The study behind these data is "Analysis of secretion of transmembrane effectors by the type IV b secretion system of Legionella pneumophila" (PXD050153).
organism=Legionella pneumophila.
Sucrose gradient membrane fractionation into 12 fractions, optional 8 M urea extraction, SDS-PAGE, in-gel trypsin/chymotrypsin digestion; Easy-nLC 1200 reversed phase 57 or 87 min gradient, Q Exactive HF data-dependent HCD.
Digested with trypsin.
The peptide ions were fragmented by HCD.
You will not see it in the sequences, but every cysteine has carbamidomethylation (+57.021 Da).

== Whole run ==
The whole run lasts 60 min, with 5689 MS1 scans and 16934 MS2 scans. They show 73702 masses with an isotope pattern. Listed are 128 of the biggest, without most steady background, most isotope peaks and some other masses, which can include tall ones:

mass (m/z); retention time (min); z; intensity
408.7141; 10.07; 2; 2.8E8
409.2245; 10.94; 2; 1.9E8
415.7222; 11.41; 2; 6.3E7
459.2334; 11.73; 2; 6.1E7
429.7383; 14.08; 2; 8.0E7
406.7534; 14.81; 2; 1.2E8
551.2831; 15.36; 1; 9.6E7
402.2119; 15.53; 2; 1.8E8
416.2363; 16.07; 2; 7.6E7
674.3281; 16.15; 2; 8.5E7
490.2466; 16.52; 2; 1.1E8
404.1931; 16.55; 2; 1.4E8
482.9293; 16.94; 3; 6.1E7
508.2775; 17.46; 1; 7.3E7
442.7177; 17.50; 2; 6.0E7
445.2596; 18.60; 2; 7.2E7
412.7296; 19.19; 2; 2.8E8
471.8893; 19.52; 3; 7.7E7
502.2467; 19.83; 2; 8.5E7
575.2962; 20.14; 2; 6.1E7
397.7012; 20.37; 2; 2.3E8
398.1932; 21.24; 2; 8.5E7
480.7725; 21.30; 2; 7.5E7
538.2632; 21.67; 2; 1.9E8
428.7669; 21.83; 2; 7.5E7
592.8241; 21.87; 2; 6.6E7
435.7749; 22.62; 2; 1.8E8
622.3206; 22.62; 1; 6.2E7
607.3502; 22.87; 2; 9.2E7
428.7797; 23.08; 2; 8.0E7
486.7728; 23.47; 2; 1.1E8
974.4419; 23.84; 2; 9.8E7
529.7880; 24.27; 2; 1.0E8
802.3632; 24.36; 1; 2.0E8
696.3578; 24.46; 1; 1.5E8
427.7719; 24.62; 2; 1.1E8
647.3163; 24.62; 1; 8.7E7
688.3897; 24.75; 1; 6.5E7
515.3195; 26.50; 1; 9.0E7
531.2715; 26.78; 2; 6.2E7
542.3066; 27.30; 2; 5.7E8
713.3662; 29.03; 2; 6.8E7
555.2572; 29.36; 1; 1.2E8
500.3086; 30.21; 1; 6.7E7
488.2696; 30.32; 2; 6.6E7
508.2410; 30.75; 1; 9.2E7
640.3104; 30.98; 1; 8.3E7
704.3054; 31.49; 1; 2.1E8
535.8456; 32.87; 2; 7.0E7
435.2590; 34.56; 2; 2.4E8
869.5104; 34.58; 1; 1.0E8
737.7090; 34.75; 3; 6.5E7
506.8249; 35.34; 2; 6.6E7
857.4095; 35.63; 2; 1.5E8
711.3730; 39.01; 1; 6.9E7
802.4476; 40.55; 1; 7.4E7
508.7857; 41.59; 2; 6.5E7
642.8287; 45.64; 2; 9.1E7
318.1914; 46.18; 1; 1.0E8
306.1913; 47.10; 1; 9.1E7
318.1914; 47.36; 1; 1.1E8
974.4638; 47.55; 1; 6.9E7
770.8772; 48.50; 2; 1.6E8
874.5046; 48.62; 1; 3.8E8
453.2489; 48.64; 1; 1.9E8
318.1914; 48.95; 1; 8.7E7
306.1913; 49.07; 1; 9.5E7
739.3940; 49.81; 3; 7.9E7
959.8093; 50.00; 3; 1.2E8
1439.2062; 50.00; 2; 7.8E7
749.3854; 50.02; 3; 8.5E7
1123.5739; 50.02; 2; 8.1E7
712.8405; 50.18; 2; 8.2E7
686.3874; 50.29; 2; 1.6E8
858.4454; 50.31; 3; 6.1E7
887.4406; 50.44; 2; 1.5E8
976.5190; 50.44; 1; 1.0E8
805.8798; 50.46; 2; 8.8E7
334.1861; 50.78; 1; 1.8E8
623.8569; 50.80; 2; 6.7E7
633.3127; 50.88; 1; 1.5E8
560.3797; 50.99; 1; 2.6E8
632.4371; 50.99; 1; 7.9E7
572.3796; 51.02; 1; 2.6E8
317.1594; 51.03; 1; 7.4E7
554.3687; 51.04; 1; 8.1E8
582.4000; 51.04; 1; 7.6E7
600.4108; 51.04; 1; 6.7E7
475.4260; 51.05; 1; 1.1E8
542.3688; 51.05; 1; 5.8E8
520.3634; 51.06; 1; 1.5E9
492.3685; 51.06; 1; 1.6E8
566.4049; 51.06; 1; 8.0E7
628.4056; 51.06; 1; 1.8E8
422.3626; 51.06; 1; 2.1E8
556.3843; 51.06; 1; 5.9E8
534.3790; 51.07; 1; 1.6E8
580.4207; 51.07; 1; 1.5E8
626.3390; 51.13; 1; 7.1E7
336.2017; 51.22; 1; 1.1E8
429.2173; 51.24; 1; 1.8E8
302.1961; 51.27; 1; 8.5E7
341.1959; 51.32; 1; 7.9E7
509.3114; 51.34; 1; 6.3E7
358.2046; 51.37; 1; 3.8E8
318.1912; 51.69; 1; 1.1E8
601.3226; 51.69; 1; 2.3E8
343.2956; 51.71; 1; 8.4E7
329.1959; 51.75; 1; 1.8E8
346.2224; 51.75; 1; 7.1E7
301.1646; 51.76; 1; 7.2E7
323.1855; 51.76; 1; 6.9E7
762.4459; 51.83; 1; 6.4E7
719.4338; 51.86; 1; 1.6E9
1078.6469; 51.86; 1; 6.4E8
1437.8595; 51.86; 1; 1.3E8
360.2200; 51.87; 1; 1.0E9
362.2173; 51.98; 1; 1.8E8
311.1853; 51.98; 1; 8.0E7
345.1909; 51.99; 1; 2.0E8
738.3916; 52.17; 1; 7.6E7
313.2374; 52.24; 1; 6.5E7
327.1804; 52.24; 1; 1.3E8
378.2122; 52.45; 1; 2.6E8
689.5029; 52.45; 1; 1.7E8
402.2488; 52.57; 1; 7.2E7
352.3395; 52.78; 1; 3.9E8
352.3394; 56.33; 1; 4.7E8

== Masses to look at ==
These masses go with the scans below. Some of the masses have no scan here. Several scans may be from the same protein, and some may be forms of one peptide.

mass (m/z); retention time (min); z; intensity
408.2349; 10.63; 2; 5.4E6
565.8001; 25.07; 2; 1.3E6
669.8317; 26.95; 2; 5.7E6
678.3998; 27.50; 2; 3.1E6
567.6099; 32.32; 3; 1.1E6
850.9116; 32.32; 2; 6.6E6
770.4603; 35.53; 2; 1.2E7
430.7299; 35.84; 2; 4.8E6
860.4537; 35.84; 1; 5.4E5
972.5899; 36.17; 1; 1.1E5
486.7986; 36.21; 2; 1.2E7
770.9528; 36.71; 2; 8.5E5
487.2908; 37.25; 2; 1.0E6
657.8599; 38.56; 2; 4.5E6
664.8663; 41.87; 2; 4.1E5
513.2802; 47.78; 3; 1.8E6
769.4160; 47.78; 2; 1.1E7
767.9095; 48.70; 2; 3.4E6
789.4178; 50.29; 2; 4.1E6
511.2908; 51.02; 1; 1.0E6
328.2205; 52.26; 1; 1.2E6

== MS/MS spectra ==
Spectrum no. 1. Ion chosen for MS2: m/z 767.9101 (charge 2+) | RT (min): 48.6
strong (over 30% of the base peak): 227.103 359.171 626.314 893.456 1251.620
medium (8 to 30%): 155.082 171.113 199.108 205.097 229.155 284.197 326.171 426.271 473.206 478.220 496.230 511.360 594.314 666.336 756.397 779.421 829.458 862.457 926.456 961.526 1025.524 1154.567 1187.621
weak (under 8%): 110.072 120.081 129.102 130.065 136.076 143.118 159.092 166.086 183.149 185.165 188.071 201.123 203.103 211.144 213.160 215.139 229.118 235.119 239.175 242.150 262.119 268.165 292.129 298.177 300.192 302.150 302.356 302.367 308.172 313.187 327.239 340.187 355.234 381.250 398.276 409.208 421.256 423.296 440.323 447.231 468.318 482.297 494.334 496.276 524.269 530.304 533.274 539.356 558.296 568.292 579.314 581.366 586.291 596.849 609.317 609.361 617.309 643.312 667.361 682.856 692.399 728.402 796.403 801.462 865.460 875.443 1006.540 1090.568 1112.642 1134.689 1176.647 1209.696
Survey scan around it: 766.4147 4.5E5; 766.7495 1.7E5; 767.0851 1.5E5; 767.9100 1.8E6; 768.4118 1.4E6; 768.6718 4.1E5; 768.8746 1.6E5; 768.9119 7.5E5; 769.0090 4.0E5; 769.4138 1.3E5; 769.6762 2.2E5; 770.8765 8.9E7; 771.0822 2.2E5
Assignment: IGLPEVM[+15.9949]LGIHPGW
ID confidence: confident
From: enoyl-CoA hydratase (JBJ86_02880, A0AAN5PHH2)
Fragment ions:
- 205.097: y1
- 262.119: y2
- 359.171: y3
- 496.230: y4
- 609.317: y5
- 666.336: y6
- 779.421: y7
- 926.456: y8
- 1025.524: y9
- 1154.567: y10
- 1251.620: y11
- 626.314: y11^2
- 682.856: y12^2
- 171.113: b2
- 284.197: b3
- 381.250: b4
- 609.361: b6
- 756.397: b7
- 1176.647: b11
- 478.220: y4-H2O
- 862.457: y8-CH4SO
- 961.526: y9-CH4SO
- 1090.568: y10-CH4SO
- 1187.621: y11-CH4SO
- 594.314: y11-CH4SO^2
- 617.309: y11-H2O^2
- 692.399: b7-CH4SO
- 1112.642: b11-CH4SO
- 1209.696: b12-CH4SO
- 143.118: a2
- 581.366: a6
- 728.402: a7
- 155.082: PG internal
- 183.149: LP-CO internal
- 199.108: PE-CO internal
- 201.123: EV-CO internal
- 211.144: LP internal
- 227.103: PE internal
- 229.118: EV internal
- 235.119: HP internal
- 268.165: GLP internal
- 308.172: GIH internal
- 326.171: PEV internal
- 340.187: LPE internal
- 421.256: LGIH internal
- 473.206: PEVM[+15.9949] internal
- 586.291: PEVM[+15.9949]L internal
- 643.312: PEVM[+15.9949]LG internal
- 110.072: imm. H
- 159.092: imm. W

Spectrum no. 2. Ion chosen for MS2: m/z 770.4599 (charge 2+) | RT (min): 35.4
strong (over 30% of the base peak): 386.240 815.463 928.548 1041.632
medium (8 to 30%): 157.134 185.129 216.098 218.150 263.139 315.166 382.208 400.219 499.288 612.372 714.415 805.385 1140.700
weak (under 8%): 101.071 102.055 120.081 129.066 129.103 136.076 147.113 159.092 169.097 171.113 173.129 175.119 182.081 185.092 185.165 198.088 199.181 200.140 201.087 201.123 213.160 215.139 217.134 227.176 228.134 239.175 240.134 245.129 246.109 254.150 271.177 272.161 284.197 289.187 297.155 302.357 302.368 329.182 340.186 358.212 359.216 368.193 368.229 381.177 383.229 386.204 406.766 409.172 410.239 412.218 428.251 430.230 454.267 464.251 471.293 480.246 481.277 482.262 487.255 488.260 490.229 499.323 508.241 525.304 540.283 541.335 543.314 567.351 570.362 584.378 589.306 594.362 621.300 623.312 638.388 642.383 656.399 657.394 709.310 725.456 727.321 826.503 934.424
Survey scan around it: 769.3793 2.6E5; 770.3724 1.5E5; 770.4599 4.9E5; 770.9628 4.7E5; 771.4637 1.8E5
Assignment: ALSQVILTGSAIPAAK
ID confidence: confident
From: enoyl-CoA hydratase (JBJ86_02880, A0AAN5PHH2)
Fragment ions:
- 147.113: y1
- 218.150: y2
- 289.187: y3
- 386.240: y4
- 499.323: y5
- 570.362: y6
- 657.394: y7
- 714.415: y8
- 815.463: y9
- 928.548: y10
- 1041.632: y11
- 1140.700: y12
- 185.129: b2
- 272.161: b3
- 400.219: b4
- 499.288: b5
- 612.372: b6
- 725.456: b7
- 826.503: b8
- 129.103: y1-H2O
- 200.140: y2-H2O
- 201.123: y2-NH3
- 271.177: y3-H2O
- 368.229: y4-H2O
- 254.150: b3-H2O
- 382.208: b4-H2O
- 481.277: b5-H2O
- 482.262: b5-NH3
- 594.362: b6-H2O
- 157.134: a2
- 471.293: a5
- 584.378: a6
- 169.097: PA internal
- 185.165: VI-CO internal
- 198.088: SQ-H2O internal
- 199.181: IL-CO internal
- 213.160: VI internal
- 215.139: LT internal
- 216.098: SQ internal
- 227.176: IL internal
- 228.134: QV internal
- 240.134: PAA internal
- 246.109: TGS internal
- 297.155: SQV-H2O internal
- 315.166: SQV internal
- 329.182: LSQ internal
- 428.251: LSQV internal
- 101.071: imm. Q

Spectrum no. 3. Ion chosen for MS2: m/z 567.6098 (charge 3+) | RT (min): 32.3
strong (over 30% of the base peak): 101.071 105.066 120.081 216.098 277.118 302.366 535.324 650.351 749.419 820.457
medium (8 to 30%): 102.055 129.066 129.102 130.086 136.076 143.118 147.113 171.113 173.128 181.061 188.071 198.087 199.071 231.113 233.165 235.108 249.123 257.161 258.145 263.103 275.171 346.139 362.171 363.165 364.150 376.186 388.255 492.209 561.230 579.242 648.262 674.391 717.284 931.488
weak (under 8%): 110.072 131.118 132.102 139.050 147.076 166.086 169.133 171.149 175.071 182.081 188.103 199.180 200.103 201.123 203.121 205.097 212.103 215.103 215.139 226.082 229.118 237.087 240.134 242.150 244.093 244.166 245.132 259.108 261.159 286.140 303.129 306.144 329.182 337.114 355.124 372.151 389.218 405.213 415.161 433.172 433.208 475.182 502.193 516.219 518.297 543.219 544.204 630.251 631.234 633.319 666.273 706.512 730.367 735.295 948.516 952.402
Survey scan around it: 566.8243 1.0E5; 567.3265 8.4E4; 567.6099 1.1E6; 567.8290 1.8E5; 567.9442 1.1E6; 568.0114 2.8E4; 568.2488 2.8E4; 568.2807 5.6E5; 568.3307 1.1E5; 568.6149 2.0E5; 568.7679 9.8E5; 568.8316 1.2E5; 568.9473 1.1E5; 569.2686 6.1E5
Assignment: SQFESSSQAVDFLQK
ID confidence: confident
From: enoyl-CoA hydratase (JBJ86_02880, A0AAN5PHH2)
Fragment ions:
- 147.113: y1
- 275.171: y2
- 388.255: y3
- 535.324: y4
- 650.351: y5
- 749.419: y6
- 820.457: y7
- 948.516: y8
- 216.098: b2
- 363.165: b3
- 492.209: b4
- 579.242: b5
- 666.273: b6
- 952.402: b9
- 129.102: y1-H2O
- 130.086: y1-NH3
- 257.161: y2-H2O
- 258.145: y2-NH3
- 518.297: y4-NH3
- 633.319: y5-NH3
- 931.488: y8-NH3
- 198.087: b2-H2O
- 199.071: b2-NH3
- 346.139: b3-NH3
- 475.182: b4-NH3
- 561.230: b5-H2O
- 648.262: b6-H2O
- 735.295: b7-H2O
- 188.103: a2
- 143.118: AV-CO internal
- 147.076: SS-CO internal
- 171.113: AV internal
- 175.071: SS internal
- 200.103: QA internal
- 215.103: VD internal
- 233.165: FL-CO internal
- 235.108: DF-CO internal
- 242.150: LQ internal
- 249.123: FE-CO internal
- 259.108: FE-H2O internal
- 261.159: FL internal
- 263.103: DF internal
- 277.118: FE internal
- 286.140: AVD internal
- 303.129: SSQ internal
- 362.171: VDF internal
- 364.150: FES internal
- 376.186: DFL internal
- 389.218: FLQ internal
- 433.208: AVDF internal
- 101.071: imm. Q
- 102.055: imm. E
- 120.081: imm. F

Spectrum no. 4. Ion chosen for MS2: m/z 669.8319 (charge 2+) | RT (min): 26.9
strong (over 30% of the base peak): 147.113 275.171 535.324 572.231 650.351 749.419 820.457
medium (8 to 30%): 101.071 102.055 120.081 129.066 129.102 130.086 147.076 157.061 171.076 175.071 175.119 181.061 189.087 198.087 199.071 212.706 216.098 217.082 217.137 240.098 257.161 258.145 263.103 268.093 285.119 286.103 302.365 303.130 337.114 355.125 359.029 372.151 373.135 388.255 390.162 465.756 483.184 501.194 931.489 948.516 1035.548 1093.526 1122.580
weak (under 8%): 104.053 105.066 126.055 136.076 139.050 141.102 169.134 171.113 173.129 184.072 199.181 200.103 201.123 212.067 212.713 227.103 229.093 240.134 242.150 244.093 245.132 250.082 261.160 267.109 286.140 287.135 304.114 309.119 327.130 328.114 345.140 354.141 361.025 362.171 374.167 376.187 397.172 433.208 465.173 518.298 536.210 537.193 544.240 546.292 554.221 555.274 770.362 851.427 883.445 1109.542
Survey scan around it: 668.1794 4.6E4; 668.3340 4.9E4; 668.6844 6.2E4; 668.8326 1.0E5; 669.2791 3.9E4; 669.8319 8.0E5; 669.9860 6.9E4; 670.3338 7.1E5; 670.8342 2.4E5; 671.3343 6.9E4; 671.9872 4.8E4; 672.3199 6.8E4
Against scan 3, this peptide measures about 362.16 Da lighter. Recurring here: that scan's y1, y2, y3, y4, y5, y6, y7 and y8. Moved by the same mass: that scan's b5 to 217.082 (b2 here), b6 to 304.114 (b3 here).
Assignment: ESSSQAVDFLQK
ID confidence: confident
From: enoyl-CoA hydratase (JBJ86_02880, A0AAN5PHH2)
Fragment ions:
- 147.113: y1
- 275.171: y2
- 388.255: y3
- 535.324: y4
- 650.351: y5
- 749.419: y6
- 820.457: y7
- 948.516: y8
- 1035.548: y9
- 1122.580: y10
- 217.082: b2
- 304.114: b3
- 129.102: y1-H2O
- 130.086: y1-NH3
- 257.161: y2-H2O
- 258.145: y2-NH3
- 518.298: y4-NH3
- 931.489: y8-NH3
- 465.756: y8-H2O^2
- 199.071: b2-H2O
- 286.103: b3-H2O
- 373.135: b4-H2O
- 501.194: b5-H2O
- 572.231: b6-H2O
- 102.055: a1
- 189.087: a2
- 147.076: SS-CO internal
- 157.061: SS-H2O internal
- 171.113: AV internal
- 175.071: SS internal
- 198.087: SQ-H2O internal
- 200.103: QA internal
- 216.098: SQ internal
- 242.150: LQ internal
- 261.160: FL internal
- 263.103: DF internal
- 285.119: SSQ-H2O internal
- 286.140: AVD internal
- 287.135: SQA internal
- 303.130: SSQ internal
- 362.171: VDF internal
- 374.167: SSQA internal
- 376.187: DFL internal
- 390.162: SSSQ internal
- 433.208: AVDF internal
- 101.071: imm. Q
- 120.081: imm. F

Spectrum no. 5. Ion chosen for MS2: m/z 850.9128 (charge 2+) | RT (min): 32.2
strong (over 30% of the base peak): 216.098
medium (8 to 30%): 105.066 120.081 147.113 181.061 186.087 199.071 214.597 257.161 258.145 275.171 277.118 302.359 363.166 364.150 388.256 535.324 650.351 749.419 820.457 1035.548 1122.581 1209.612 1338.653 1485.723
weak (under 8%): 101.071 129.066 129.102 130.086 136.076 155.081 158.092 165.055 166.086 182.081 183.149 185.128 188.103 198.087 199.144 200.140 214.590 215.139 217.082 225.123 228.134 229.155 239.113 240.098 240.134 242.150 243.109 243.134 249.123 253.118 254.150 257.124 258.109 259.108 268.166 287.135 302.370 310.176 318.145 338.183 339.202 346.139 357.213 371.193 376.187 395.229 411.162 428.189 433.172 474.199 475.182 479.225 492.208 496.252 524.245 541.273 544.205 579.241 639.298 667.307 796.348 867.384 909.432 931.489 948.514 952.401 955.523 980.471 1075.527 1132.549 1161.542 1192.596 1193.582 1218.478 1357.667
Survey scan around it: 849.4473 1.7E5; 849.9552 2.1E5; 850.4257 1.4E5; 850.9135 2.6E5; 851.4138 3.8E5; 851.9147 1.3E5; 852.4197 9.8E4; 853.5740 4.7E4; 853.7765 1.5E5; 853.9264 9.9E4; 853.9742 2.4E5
Same neutral mass as scan 3, in a different charge state and at about the same time. Shared peaks include scan 3's y1, y2, y3, y4, y5, y6, y7 and y8.
Assignment: SQFESSSQAVDFLQK
ID confidence: confident
From: enoyl-CoA hydratase (JBJ86_02880, A0AAN5PHH2)
Fragment ions:
- 147.113: y1
- 275.171: y2
- 388.256: y3
- 535.324: y4
- 650.351: y5
- 749.419: y6
- 820.457: y7
- 948.514: y8
- 1035.548: y9
- 1122.581: y10
- 1209.612: y11
- 1338.653: y12
- 1485.723: y13
- 216.098: b2
- 363.166: b3
- 492.208: b4
- 579.241: b5
- 952.401: b9
- 129.102: y1-H2O
- 130.086: y1-NH3
- 257.161: y2-H2O
- 258.145: y2-NH3
- 931.489: y8-NH3
- 198.087: b2-H2O
- 199.071: b2-NH3
- 346.139: b3-NH3
- 474.199: b4-H2O
- 475.182: b4-NH3
- 188.103: a2
- 217.082: ES internal
- 242.150: LQ internal
- 249.123: FE-CO internal
- 259.108: FE-H2O internal
- 277.118: FE internal
- 287.135: SQA internal
- 364.150: FES internal
- 376.187: DFL internal
- 101.071: imm. Q
- 120.081: imm. F

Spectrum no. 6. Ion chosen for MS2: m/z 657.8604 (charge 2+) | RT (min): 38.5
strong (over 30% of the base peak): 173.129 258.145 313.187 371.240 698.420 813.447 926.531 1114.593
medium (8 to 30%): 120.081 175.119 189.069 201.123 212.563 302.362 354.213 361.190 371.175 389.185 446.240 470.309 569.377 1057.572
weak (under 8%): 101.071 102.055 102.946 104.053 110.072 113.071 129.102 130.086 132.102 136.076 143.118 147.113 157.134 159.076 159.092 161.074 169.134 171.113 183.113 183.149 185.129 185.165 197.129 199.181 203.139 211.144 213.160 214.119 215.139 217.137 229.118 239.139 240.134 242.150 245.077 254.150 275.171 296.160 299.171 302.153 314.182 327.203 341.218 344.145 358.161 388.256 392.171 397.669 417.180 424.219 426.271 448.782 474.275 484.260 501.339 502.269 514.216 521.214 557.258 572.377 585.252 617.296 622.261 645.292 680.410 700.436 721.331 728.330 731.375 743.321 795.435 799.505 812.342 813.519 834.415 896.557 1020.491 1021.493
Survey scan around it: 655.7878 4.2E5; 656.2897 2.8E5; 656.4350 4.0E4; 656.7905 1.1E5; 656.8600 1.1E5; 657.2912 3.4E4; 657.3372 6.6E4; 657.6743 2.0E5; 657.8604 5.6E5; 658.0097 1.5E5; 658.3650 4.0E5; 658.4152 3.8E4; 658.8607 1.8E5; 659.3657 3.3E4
Assignment: SLGMIDEVVPVR
ID confidence: confident
From: enoyl-CoA hydratase (JBJ86_02880, A0AAN5PHH2)
Fragment ions:
- 175.119: y1
- 371.240: y3
- 470.309: y4
- 569.377: y5
- 698.420: y6
- 813.447: y7
- 926.531: y8
- 1057.572: y9
- 1114.593: y10
- 201.123: b2
- 258.145: b3
- 389.185: b4
- 502.269: b5
- 617.296: b6
- 354.213: y3-NH3
- 680.410: y6-H2O
- 795.435: y7-H2O
- 183.113: b2-H2O
- 240.134: b3-H2O
- 371.175: b4-H2O
- 484.260: b5-H2O
- 728.330: b7-H2O
- 173.129: a2
- 361.190: a4
- 474.275: a5
- 143.118: LG-CO internal
- 161.074: GM-CO internal
- 169.134: VP-CO internal
- 171.113: LG internal
- 189.069: GM internal
- 197.129: VP internal
- 229.118: ID internal
- 245.077: DE internal
- 302.153: LGM internal
- 344.145: DEV internal
- 358.161: IDE internal
- 417.180: GMID internal
- 102.055: imm. E
- 104.053: imm. M

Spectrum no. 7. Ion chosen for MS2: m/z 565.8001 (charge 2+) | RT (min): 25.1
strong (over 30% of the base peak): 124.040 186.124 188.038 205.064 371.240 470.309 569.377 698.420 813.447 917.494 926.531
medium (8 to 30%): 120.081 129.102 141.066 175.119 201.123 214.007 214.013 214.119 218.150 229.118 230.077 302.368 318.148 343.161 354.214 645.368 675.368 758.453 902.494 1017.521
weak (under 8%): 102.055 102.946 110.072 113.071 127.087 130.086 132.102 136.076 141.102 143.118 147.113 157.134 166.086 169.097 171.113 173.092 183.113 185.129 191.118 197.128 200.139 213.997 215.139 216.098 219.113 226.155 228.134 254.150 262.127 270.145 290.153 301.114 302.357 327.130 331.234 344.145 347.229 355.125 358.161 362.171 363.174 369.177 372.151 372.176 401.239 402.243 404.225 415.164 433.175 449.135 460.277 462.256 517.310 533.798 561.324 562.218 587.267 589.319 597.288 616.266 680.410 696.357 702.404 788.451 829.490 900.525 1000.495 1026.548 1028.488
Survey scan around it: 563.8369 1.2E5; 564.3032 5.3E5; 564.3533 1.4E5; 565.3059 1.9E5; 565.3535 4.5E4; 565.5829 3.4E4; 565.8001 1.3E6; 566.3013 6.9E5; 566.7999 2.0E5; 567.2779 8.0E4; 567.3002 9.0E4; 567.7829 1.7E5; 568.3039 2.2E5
Compared with scan 6, this peptide measures about 184.12 Da lighter. Shared peaks include scan 6's y1, y3, y4, y5, y6, y7 and y8. Moved by the same mass: scan 6's b4 to 205.064 (b2 here), b5 to 318.148 (b3 here), b6 to 433.175 (b4 here).
Assignment: GM[+15.9949]IDEVVPVR
ID confidence: confident
From: enoyl-CoA hydratase (JBJ86_02880, A0AAN5PHH2)
Fragment ions:
- 175.119: y1
- 371.240: y3
- 470.309: y4
- 569.377: y5
- 698.420: y6
- 813.447: y7
- 926.531: y8
- 205.064: b2
- 318.148: b3
- 433.175: b4
- 562.218: b5
- 354.214: y3-NH3
- 680.410: y6-H2O
- 141.066: b2-CH4SO
- 254.150: b3-CH4SO
- 369.177: b4-CH4SO
- 415.164: b4-H2O
- 597.288: b6-CH4SO
- 696.357: b7-CH4SO
- 290.153: a3
- 533.798: prec-CH4SO^2
- 197.128: VP internal
- 201.123: ID-CO internal
- 229.118: ID internal
- 344.145: DEV internal
- 358.161: IDE internal
- 102.055: imm. E

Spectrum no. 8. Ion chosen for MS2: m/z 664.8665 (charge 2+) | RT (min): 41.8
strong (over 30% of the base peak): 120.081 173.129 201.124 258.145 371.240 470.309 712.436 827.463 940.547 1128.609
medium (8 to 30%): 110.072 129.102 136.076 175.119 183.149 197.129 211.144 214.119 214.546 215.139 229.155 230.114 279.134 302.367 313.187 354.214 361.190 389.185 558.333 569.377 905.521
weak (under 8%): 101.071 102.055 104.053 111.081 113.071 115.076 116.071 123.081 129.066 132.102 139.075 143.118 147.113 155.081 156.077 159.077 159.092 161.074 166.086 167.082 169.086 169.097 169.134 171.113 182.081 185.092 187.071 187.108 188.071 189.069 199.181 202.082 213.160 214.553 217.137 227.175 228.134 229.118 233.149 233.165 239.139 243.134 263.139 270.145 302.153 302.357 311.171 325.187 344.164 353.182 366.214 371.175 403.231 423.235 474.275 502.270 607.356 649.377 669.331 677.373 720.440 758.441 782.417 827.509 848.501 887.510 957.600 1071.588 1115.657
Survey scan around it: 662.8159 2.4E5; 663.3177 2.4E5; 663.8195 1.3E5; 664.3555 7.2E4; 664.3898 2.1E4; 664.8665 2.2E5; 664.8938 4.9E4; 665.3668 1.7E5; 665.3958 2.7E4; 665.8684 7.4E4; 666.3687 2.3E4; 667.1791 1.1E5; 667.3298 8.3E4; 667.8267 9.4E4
Assignment: SLGMIDEVVPIR
ID confidence: confident
From: a variant or close relative of enoyl-CoA hydratase (JBJ86_02880, A0AAN5PHH2)
Fragment ions:
- 175.119: y1
- 712.436: y6
- 827.463: y7
- 940.547: y8
- 1071.588: y9
- 1128.609: y10
- 201.124: b2
- 258.145: b3
- 389.185: b4
- 502.270: b5
- 371.175: b4-H2O
- 173.129: a2
- 361.190: a4
- 474.275: a5
- 143.118: LG-CO internal
- 161.074: GM-CO internal
- 169.134: VP-CO internal
- 171.113: LG internal
- 183.149: PI-CO internal
- 189.069: GM internal
- 197.129: VP internal
- 211.144: PI internal
- 229.118: ID internal
- 302.153: LGM internal
- 102.055: imm. E
- 104.053: imm. M

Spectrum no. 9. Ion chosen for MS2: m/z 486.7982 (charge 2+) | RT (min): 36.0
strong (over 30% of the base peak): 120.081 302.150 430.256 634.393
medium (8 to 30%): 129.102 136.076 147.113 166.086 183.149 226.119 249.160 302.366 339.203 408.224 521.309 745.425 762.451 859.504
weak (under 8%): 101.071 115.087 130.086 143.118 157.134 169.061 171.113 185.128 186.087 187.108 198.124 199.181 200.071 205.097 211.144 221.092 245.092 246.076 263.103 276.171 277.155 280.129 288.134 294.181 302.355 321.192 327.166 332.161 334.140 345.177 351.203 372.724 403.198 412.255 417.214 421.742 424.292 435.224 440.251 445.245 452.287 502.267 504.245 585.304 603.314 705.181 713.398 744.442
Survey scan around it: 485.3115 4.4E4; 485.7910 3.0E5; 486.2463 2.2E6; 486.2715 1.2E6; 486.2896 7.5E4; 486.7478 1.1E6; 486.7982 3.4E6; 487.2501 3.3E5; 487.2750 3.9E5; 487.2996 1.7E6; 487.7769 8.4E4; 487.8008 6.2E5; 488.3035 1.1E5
Assignment: LPQLIGGFK
ID confidence: confident
From: enoyl-CoA hydratase (JBJ86_02880, A0AAN5PHH2)
Fragment ions:
- 147.113: y1
- 294.181: y2
- 351.203: y3
- 408.224: y4
- 521.309: y5
- 634.393: y6
- 762.451: y7
- 859.504: y8
- 430.256: y8^2
- 211.144: b2
- 339.203: b3
- 452.287: b4
- 129.102: y1-H2O
- 130.086: y1-NH3
- 276.171: y2-H2O
- 277.155: y2-NH3
- 745.425: y7-NH3
- 421.742: y8-NH3^2
- 321.192: b3-H2O
- 183.149: a2
- 424.292: a4
- 143.118: IG-CO internal
- 171.113: IG internal
- 198.124: PQ-CO internal
- 205.097: GF internal
- 226.119: PQ internal
- 412.255: QLIG internal
- 101.071: imm. Q
- 120.081: imm. F

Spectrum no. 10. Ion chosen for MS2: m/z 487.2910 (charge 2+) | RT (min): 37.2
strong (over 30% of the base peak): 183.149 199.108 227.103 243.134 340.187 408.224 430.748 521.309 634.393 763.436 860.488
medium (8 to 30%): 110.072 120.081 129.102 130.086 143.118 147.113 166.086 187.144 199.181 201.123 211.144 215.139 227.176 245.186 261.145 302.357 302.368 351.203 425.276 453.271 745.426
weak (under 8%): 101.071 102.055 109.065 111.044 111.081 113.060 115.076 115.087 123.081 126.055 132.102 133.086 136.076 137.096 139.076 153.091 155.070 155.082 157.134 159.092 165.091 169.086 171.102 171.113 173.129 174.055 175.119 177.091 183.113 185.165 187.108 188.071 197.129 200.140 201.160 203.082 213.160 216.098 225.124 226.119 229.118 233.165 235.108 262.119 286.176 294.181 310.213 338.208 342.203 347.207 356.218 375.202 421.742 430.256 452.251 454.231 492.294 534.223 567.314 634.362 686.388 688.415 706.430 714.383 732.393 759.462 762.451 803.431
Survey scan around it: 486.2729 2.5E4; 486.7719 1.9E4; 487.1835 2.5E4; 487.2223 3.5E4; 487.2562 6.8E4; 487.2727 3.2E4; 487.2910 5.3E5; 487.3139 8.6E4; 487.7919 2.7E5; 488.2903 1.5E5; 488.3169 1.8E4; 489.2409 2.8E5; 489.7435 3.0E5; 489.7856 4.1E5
Compared with scan 9, the neutral mass is about 0.99 Da heavier. Recurring here: that scan's b2, y1, y2, y3, y4, y5 and y6. Shifted by that mass, divided by the ion's charge: that scan's b3 to 340.187, b4 to 453.271, y7 to 763.436, y8 to 860.488, y8^2 to 430.748.
Assignment: LPQ[+0.9840]LIGGFK
ID confidence: confident
From: enoyl-CoA hydratase (JBJ86_02880, A0AAN5PHH2)
Fragment ions:
- 147.113: y1
- 294.181: y2
- 351.203: y3
- 408.224: y4
- 521.309: y5
- 634.393: y6
- 763.436: y7
- 860.488: y8
- 430.748: y8^2
- 211.144: b2
- 340.187: b3
- 453.271: b4
- 129.102: y1-H2O
- 130.086: y1-NH3
- 183.149: a2
- 425.276: a4
- 143.118: IG-CO internal
- 171.113: IG internal
- 199.108: PQ[+0.9840]-CO internal
- 199.181: LI-CO internal
- 215.139: Q[+0.9840]L-CO internal
- 227.103: PQ[+0.9840] internal
- 227.176: LI internal
- 243.134: Q[+0.9840]L internal
- 262.119: GGF internal
- 356.218: Q[+0.9840]LI internal
- 375.202: IGGF internal
- 567.314: PQ[+0.9840]LIGG internal
- 120.081: imm. F

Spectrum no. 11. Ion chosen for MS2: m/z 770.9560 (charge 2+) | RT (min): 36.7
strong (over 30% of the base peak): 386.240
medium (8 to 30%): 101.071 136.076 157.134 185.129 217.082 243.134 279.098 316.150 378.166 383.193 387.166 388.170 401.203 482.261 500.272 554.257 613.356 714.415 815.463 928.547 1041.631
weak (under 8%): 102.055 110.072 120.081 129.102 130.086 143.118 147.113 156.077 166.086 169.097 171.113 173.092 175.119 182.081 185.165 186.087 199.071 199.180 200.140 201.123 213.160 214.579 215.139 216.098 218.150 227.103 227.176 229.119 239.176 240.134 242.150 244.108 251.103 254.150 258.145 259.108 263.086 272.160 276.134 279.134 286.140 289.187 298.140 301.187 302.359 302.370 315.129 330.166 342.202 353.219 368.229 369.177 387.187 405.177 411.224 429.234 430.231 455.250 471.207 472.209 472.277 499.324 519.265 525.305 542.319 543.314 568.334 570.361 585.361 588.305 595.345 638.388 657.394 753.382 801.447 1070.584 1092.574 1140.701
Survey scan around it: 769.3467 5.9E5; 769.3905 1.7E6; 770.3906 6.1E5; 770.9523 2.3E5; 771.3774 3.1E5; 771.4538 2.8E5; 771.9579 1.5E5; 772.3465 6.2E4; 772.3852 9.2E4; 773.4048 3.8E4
Compared with scan 2, this peptide measures about 0.99 Da heavier. Shared peaks include that scan's y5, y6, y7, y8, y9, y10, y11 and y12. Shifted by that mass: that scan's b4 to 401.203, b5 to 500.272, b6 to 613.356.
Assignment: ALSQ[+0.9840]VILTGSAIPAAK
ID confidence: confident
From: enoyl-CoA hydratase (JBJ86_02880, A0AAN5PHH2)
Fragment ions:
- 147.113: y1
- 218.150: y2
- 289.187: y3
- 386.240: y4
- 499.324: y5
- 570.361: y6
- 657.394: y7
- 714.415: y8
- 815.463: y9
- 928.547: y10
- 1041.631: y11
- 1140.701: y12
- 185.129: b2
- 272.160: b3
- 401.203: b4
- 500.272: b5
- 613.356: b6
- 129.102: y1-H2O
- 130.086: y1-NH3
- 200.140: y2-H2O
- 201.123: y2-NH3
- 368.229: y4-H2O
- 254.150: b3-H2O
- 383.193: b4-H2O
- 482.261: b5-H2O
- 595.345: b6-H2O
- 157.134: a2
- 472.277: a5
- 585.361: a6
- 169.097: PA internal
- 185.165: VI-CO internal
- 199.071: SQ[+0.9840]-H2O internal
- 199.180: IL-CO internal
- 213.160: VI internal
- 215.139: LT internal
- 216.098: GSA internal
- 217.082: SQ[+0.9840] internal
- 227.176: IL internal
- 229.119: Q[+0.9840]V internal
- 240.134: PAA internal
- 298.140: SQ[+0.9840]V-H2O internal
- 316.150: SQ[+0.9840]V internal
- 330.166: LSQ[+0.9840] internal
- 342.202: Q[+0.9840]VI internal
- 353.219: AIPA internal
- 429.234: LSQ[+0.9840]V internal

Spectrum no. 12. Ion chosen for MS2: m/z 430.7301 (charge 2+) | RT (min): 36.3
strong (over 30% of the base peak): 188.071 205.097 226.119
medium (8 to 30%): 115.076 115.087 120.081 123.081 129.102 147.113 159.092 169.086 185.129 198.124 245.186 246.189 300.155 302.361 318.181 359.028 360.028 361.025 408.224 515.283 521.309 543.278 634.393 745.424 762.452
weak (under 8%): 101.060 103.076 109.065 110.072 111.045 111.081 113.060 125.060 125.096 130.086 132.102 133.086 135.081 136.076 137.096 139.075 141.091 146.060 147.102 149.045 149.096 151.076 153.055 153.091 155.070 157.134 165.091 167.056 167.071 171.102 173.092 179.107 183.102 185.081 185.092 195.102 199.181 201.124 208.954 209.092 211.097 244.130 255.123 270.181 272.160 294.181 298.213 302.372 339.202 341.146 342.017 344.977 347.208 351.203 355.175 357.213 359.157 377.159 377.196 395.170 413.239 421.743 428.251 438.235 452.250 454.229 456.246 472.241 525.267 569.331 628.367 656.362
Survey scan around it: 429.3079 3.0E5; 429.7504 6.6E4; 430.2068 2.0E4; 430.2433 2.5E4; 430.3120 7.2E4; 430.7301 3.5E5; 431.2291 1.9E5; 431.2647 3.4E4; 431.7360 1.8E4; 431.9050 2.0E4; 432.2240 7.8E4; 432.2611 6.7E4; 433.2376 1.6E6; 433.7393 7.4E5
Assignment: DKDAILW
ID confidence: probable
From: enoyl-CoA hydratase (JBJ86_02880, A0AAN5PHH2)
Fragment ions:
- 205.097: y1
- 318.181: y2
- 745.424: y6
- 244.130: b2
- 359.157: b3
- 543.278: b5
- 656.362: b6
- 226.119: b2-H2O
- 341.146: b3-H2O
- 525.267: b5-H2O
- 515.283: a5
- 628.367: a6
- 298.213: AIL internal
- 300.155: DAI internal
- 413.239: DAIL internal
- 428.251: KDAI internal
- 159.092: imm. W

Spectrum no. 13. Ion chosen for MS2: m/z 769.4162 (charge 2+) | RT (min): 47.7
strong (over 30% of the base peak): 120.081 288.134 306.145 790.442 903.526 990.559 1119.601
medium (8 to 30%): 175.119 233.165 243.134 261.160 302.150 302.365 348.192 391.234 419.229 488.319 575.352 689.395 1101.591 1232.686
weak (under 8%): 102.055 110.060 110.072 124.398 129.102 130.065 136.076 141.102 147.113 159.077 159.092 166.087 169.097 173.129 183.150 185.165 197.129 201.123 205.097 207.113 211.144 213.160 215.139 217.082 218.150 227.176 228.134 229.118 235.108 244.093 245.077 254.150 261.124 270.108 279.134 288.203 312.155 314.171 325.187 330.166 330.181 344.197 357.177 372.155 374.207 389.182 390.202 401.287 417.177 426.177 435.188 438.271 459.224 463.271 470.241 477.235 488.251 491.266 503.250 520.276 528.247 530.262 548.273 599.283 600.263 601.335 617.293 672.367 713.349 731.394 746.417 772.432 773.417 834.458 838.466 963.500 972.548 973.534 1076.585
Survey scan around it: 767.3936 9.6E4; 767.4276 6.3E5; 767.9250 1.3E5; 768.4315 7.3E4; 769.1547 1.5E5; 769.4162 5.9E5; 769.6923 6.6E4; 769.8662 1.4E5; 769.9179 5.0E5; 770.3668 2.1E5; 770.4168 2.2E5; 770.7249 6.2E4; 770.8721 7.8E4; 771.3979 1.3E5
Assignment: ASFIESLTNSSLLR
ID confidence: confident
From: enoyl-CoA hydratase (JBJ86_02880, A0AAN5PHH2)
Fragment ions:
- 175.119: y1
- 288.203: y2
- 401.287: y3
- 488.319: y4
- 575.352: y5
- 689.395: y6
- 790.442: y7
- 903.526: y8
- 990.559: y9
- 1119.601: y10
- 1232.686: y11
- 159.077: b2
- 306.145: b3
- 419.229: b4
- 548.273: b5
- 672.367: y6-NH3
- 772.432: y7-H2O
- 773.417: y7-NH3
- 972.548: y9-H2O
- 973.534: y9-NH3
- 1101.591: y10-H2O
- 288.134: b3-H2O
- 530.262: b5-H2O
- 617.293: b6-H2O
- 391.234: a4
- 520.276: a5
- 173.129: SL-CO internal
- 197.129: LT-H2O internal
- 201.123: SL internal
- 207.113: SF-CO internal
- 215.139: LT internal
- 217.082: ES internal
- 227.176: LL internal
- 233.165: FI-CO internal
- 235.108: SF internal
- 243.134: IE internal
- 261.160: FI internal
- 312.155: IES-H2O internal
- 330.166: IES internal
- 330.181: SFI-H2O internal
- 348.192: SFI internal
- 390.202: FIE internal
- 477.235: SFIE internal
- 102.055: imm. E
- 120.081: imm. F

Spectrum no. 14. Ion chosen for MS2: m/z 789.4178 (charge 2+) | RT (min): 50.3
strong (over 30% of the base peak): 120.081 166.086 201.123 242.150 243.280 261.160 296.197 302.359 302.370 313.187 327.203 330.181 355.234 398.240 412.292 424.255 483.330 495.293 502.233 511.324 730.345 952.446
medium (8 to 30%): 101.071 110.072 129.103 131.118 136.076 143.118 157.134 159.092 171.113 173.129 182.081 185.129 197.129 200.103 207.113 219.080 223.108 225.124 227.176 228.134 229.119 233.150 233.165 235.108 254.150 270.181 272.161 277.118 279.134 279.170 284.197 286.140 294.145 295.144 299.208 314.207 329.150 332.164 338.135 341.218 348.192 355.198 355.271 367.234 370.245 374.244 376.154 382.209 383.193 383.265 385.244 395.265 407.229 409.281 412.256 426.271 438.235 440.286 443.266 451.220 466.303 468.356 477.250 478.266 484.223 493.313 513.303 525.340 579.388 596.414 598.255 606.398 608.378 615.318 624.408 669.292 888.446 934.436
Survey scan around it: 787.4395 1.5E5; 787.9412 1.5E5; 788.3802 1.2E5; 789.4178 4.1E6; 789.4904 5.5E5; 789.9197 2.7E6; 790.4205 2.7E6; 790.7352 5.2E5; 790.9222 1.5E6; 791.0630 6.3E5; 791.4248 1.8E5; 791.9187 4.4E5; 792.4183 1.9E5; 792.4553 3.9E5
Assignment: LQALSIPSVAM[+15.9949]IDGF
ID confidence: confident
From: enoyl-CoA hydratase (JBJ86_02880, A0AAN5PHH2)
Fragment ions:
- 166.086: y1
- 223.108: y2
- 338.135: y3
- 451.220: y4
- 598.255: y5
- 669.292: y6
- 952.446: y9
- 242.150: b2
- 313.187: b3
- 426.271: b4
- 513.303: b5
- 888.446: y9-CH4SO
- 934.436: y9-H2O
- 225.124: b2-NH3
- 495.293: b5-H2O
- 608.378: b6-H2O
- 254.150: ALS-H2O internal
- 272.161: ALS internal
- 286.140: IDG internal
- 296.197: LSI-H2O internal
- 314.207: LSI internal
- 332.164: AM[+15.9949]I internal
- 355.198: PSVA internal
- 376.154: M[+15.9949]ID internal
- 385.244: ALSI internal
- 502.233: PSVAM[+15.9949] internal
- 615.318: PSVAM[+15.9949]I internal
- 101.071: imm. Q
- 120.081: imm. F

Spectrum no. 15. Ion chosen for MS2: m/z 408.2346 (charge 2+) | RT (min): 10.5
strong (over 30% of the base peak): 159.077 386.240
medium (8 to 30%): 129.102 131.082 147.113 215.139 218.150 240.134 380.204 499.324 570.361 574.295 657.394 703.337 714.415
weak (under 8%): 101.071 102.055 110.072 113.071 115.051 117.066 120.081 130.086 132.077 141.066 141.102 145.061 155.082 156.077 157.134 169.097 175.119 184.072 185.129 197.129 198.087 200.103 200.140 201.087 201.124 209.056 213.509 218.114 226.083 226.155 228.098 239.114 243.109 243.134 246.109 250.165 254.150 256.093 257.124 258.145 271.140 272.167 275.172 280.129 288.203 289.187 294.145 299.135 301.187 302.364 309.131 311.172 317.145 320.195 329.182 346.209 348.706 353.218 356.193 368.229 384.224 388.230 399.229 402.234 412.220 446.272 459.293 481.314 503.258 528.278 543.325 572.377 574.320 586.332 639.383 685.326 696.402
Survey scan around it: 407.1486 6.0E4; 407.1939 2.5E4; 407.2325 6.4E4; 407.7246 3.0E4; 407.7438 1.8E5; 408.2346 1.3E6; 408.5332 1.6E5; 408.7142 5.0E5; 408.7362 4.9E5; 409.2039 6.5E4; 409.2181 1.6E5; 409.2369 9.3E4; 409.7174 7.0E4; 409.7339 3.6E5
Relative to scan 2, this peptide measures about 724.45 Da lighter. Shared peaks include that scan's y1, y2, y3, y4, y5, y6, y7 and y8.
Assignment: TGSAIPAAK
ID confidence: confident
From: enoyl-CoA hydratase (JBJ86_02880, A0AAN5PHH2)
Fragment ions:
- 147.113: y1
- 218.150: y2
- 289.187: y3
- 386.240: y4
- 499.324: y5
- 250.165: y5^2
- 570.361: y6
- 657.394: y7
- 714.415: y8
- 159.077: b2
- 246.109: b3
- 317.145: b4
- 129.102: y1-H2O
- 130.086: y1-NH3
- 200.140: y2-H2O
- 201.124: y2-NH3
- 368.229: y4-H2O
- 639.383: y7-H2O
- 320.195: y7-H2O^2
- 696.402: y8-H2O
- 348.706: y8-H2O^2
- 141.066: b2-H2O
- 228.098: b3-H2O
- 299.135: b4-H2O
- 412.220: b5-H2O
- 131.082: a2
- 218.114: a3
- 399.229: prec-H2O^2
- 117.066: GS-CO internal
- 141.102: PA-CO internal
- 145.061: GS internal
- 157.134: AI-CO internal
- 169.097: PA internal
- 185.129: AI internal
- 240.134: PAA internal
- 329.182: GSAI internal
- 353.218: AIPA internal

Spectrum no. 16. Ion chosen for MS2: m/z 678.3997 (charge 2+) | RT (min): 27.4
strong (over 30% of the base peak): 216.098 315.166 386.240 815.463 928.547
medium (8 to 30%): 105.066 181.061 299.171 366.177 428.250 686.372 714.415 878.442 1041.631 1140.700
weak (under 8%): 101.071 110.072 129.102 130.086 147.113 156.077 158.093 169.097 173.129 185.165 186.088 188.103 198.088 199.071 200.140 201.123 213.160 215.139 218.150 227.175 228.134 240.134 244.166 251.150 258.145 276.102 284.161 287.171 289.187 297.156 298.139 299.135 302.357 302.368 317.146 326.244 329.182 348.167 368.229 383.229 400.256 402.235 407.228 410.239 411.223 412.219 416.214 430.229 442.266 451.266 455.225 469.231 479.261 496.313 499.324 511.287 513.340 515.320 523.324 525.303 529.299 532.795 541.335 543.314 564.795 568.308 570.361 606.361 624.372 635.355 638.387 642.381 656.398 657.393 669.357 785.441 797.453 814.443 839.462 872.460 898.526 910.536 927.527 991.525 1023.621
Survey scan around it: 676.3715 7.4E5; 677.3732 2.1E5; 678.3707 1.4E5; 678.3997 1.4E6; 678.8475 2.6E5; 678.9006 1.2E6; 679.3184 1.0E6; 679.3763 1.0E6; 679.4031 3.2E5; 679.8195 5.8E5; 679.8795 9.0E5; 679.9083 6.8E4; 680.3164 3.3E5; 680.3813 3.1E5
Against scan 2, this peptide measures about 184.12 Da lighter. Shared peaks include scan 2's y5, y6, y7, y8, y9, y10, y11 and y12. Moved by the same mass: that scan's b4 to 216.098 (b2 here), b5 to 315.166 (b3 here), b6 to 428.250 (b4 here), b7 to 541.335 (b5 here), b8 to 642.381 (b6 here).
Assignment: SQVILTGSAIPAAK
ID confidence: confident
From: enoyl-CoA hydratase (JBJ86_02880, A0AAN5PHH2)
Fragment ions:
- 147.113: y1
- 218.150: y2
- 289.187: y3
- 386.240: y4
- 499.324: y5
- 570.361: y6
- 657.393: y7
- 714.415: y8
- 815.463: y9
- 928.547: y10
- 1041.631: y11
- 1140.700: y12
- 216.098: b2
- 315.166: b3
- 428.250: b4
- 541.335: b5
- 642.381: b6
- 129.102: y1-H2O
- 130.086: y1-NH3
- 200.140: y2-H2O
- 201.123: y2-NH3
- 368.229: y4-H2O
- 797.453: y9-H2O
- 910.536: y10-H2O
- 1023.621: y11-H2O
- 198.088: b2-H2O
- 199.071: b2-NH3
- 297.156: b3-H2O
- 298.139: b3-NH3
- 410.239: b4-H2O
- 411.223: b4-NH3
- 523.324: b5-H2O
- 624.372: b6-H2O
- 839.462: b9-H2O
- 188.103: a2
- 287.171: a3
- 400.256: a4
- 513.340: a5
- 169.097: PA internal
- 185.165: VI-CO internal
- 213.160: VI internal
- 215.139: LT internal
- 227.175: IL internal
- 228.134: QV internal
- 240.134: PAA internal
- 317.146: TGSA internal
- 326.244: VIL internal
- 329.182: GSAI internal
- 101.071: imm. Q

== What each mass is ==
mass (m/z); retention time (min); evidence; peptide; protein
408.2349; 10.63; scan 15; TGSAIPAAK; enoyl-CoA hydratase (A0AAN5PHH2)
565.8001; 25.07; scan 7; GM[+15.9949]IDEVVPVR; enoyl-CoA hydratase (A0AAN5PHH2)
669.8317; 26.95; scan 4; ESSSQAVDFLQK; enoyl-CoA hydratase (A0AAN5PHH2)
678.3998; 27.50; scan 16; SQVILTGSAIPAAK; enoyl-CoA hydratase (A0AAN5PHH2)
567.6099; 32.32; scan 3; SQFESSSQAVDFLQK; enoyl-CoA hydratase (A0AAN5PHH2)
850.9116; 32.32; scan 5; SQFESSSQAVDFLQK; enoyl-CoA hydratase (A0AAN5PHH2)
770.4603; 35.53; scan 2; ALSQVILTGSAIPAAK; enoyl-CoA hydratase (A0AAN5PHH2)
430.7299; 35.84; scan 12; DKDAILW; enoyl-CoA hydratase (A0AAN5PHH2)
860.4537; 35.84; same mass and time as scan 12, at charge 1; DKDAILW; enoyl-CoA hydratase (A0AAN5PHH2)
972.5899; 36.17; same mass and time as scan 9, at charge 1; LPQLIGGFK; enoyl-CoA hydratase (A0AAN5PHH2)
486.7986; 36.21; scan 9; LPQLIGGFK; enoyl-CoA hydratase (A0AAN5PHH2)
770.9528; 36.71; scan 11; ALSQ[+0.9840]VILTGSAIPAAK; enoyl-CoA hydratase (A0AAN5PHH2)
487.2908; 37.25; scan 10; LPQ[+0.9840]LIGGFK; enoyl-CoA hydratase (A0AAN5PHH2)
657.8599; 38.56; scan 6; SLGMIDEVVPVR; enoyl-CoA hydratase (A0AAN5PHH2)
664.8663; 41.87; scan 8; SLGMIDEVVPIR; a variant or close relative of enoyl-CoA hydratase (A0AAN5PHH2)
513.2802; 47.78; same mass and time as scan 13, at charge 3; ASFIESLTNSSLLR; enoyl-CoA hydratase (A0AAN5PHH2)
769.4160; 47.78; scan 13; ASFIESLTNSSLLR; enoyl-CoA hydratase (A0AAN5PHH2)
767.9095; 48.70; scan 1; IGLPEVM[+15.9949]LGIHPGW; enoyl-CoA hydratase (A0AAN5PHH2)
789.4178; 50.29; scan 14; LQALSIPSVAM[+15.9949]IDGF; enoyl-CoA hydratase (A0AAN5PHH2)
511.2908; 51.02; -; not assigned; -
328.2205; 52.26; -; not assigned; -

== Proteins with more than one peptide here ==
- Scans 1, 2, 3, 4, 5, 6, 7, 8, 9, 10, 11, 12, 13, 14, 15 and 16: 13 peptides of enoyl-CoA hydratase (JBJ86_02880, A0AAN5PHH2) or of its close relatives.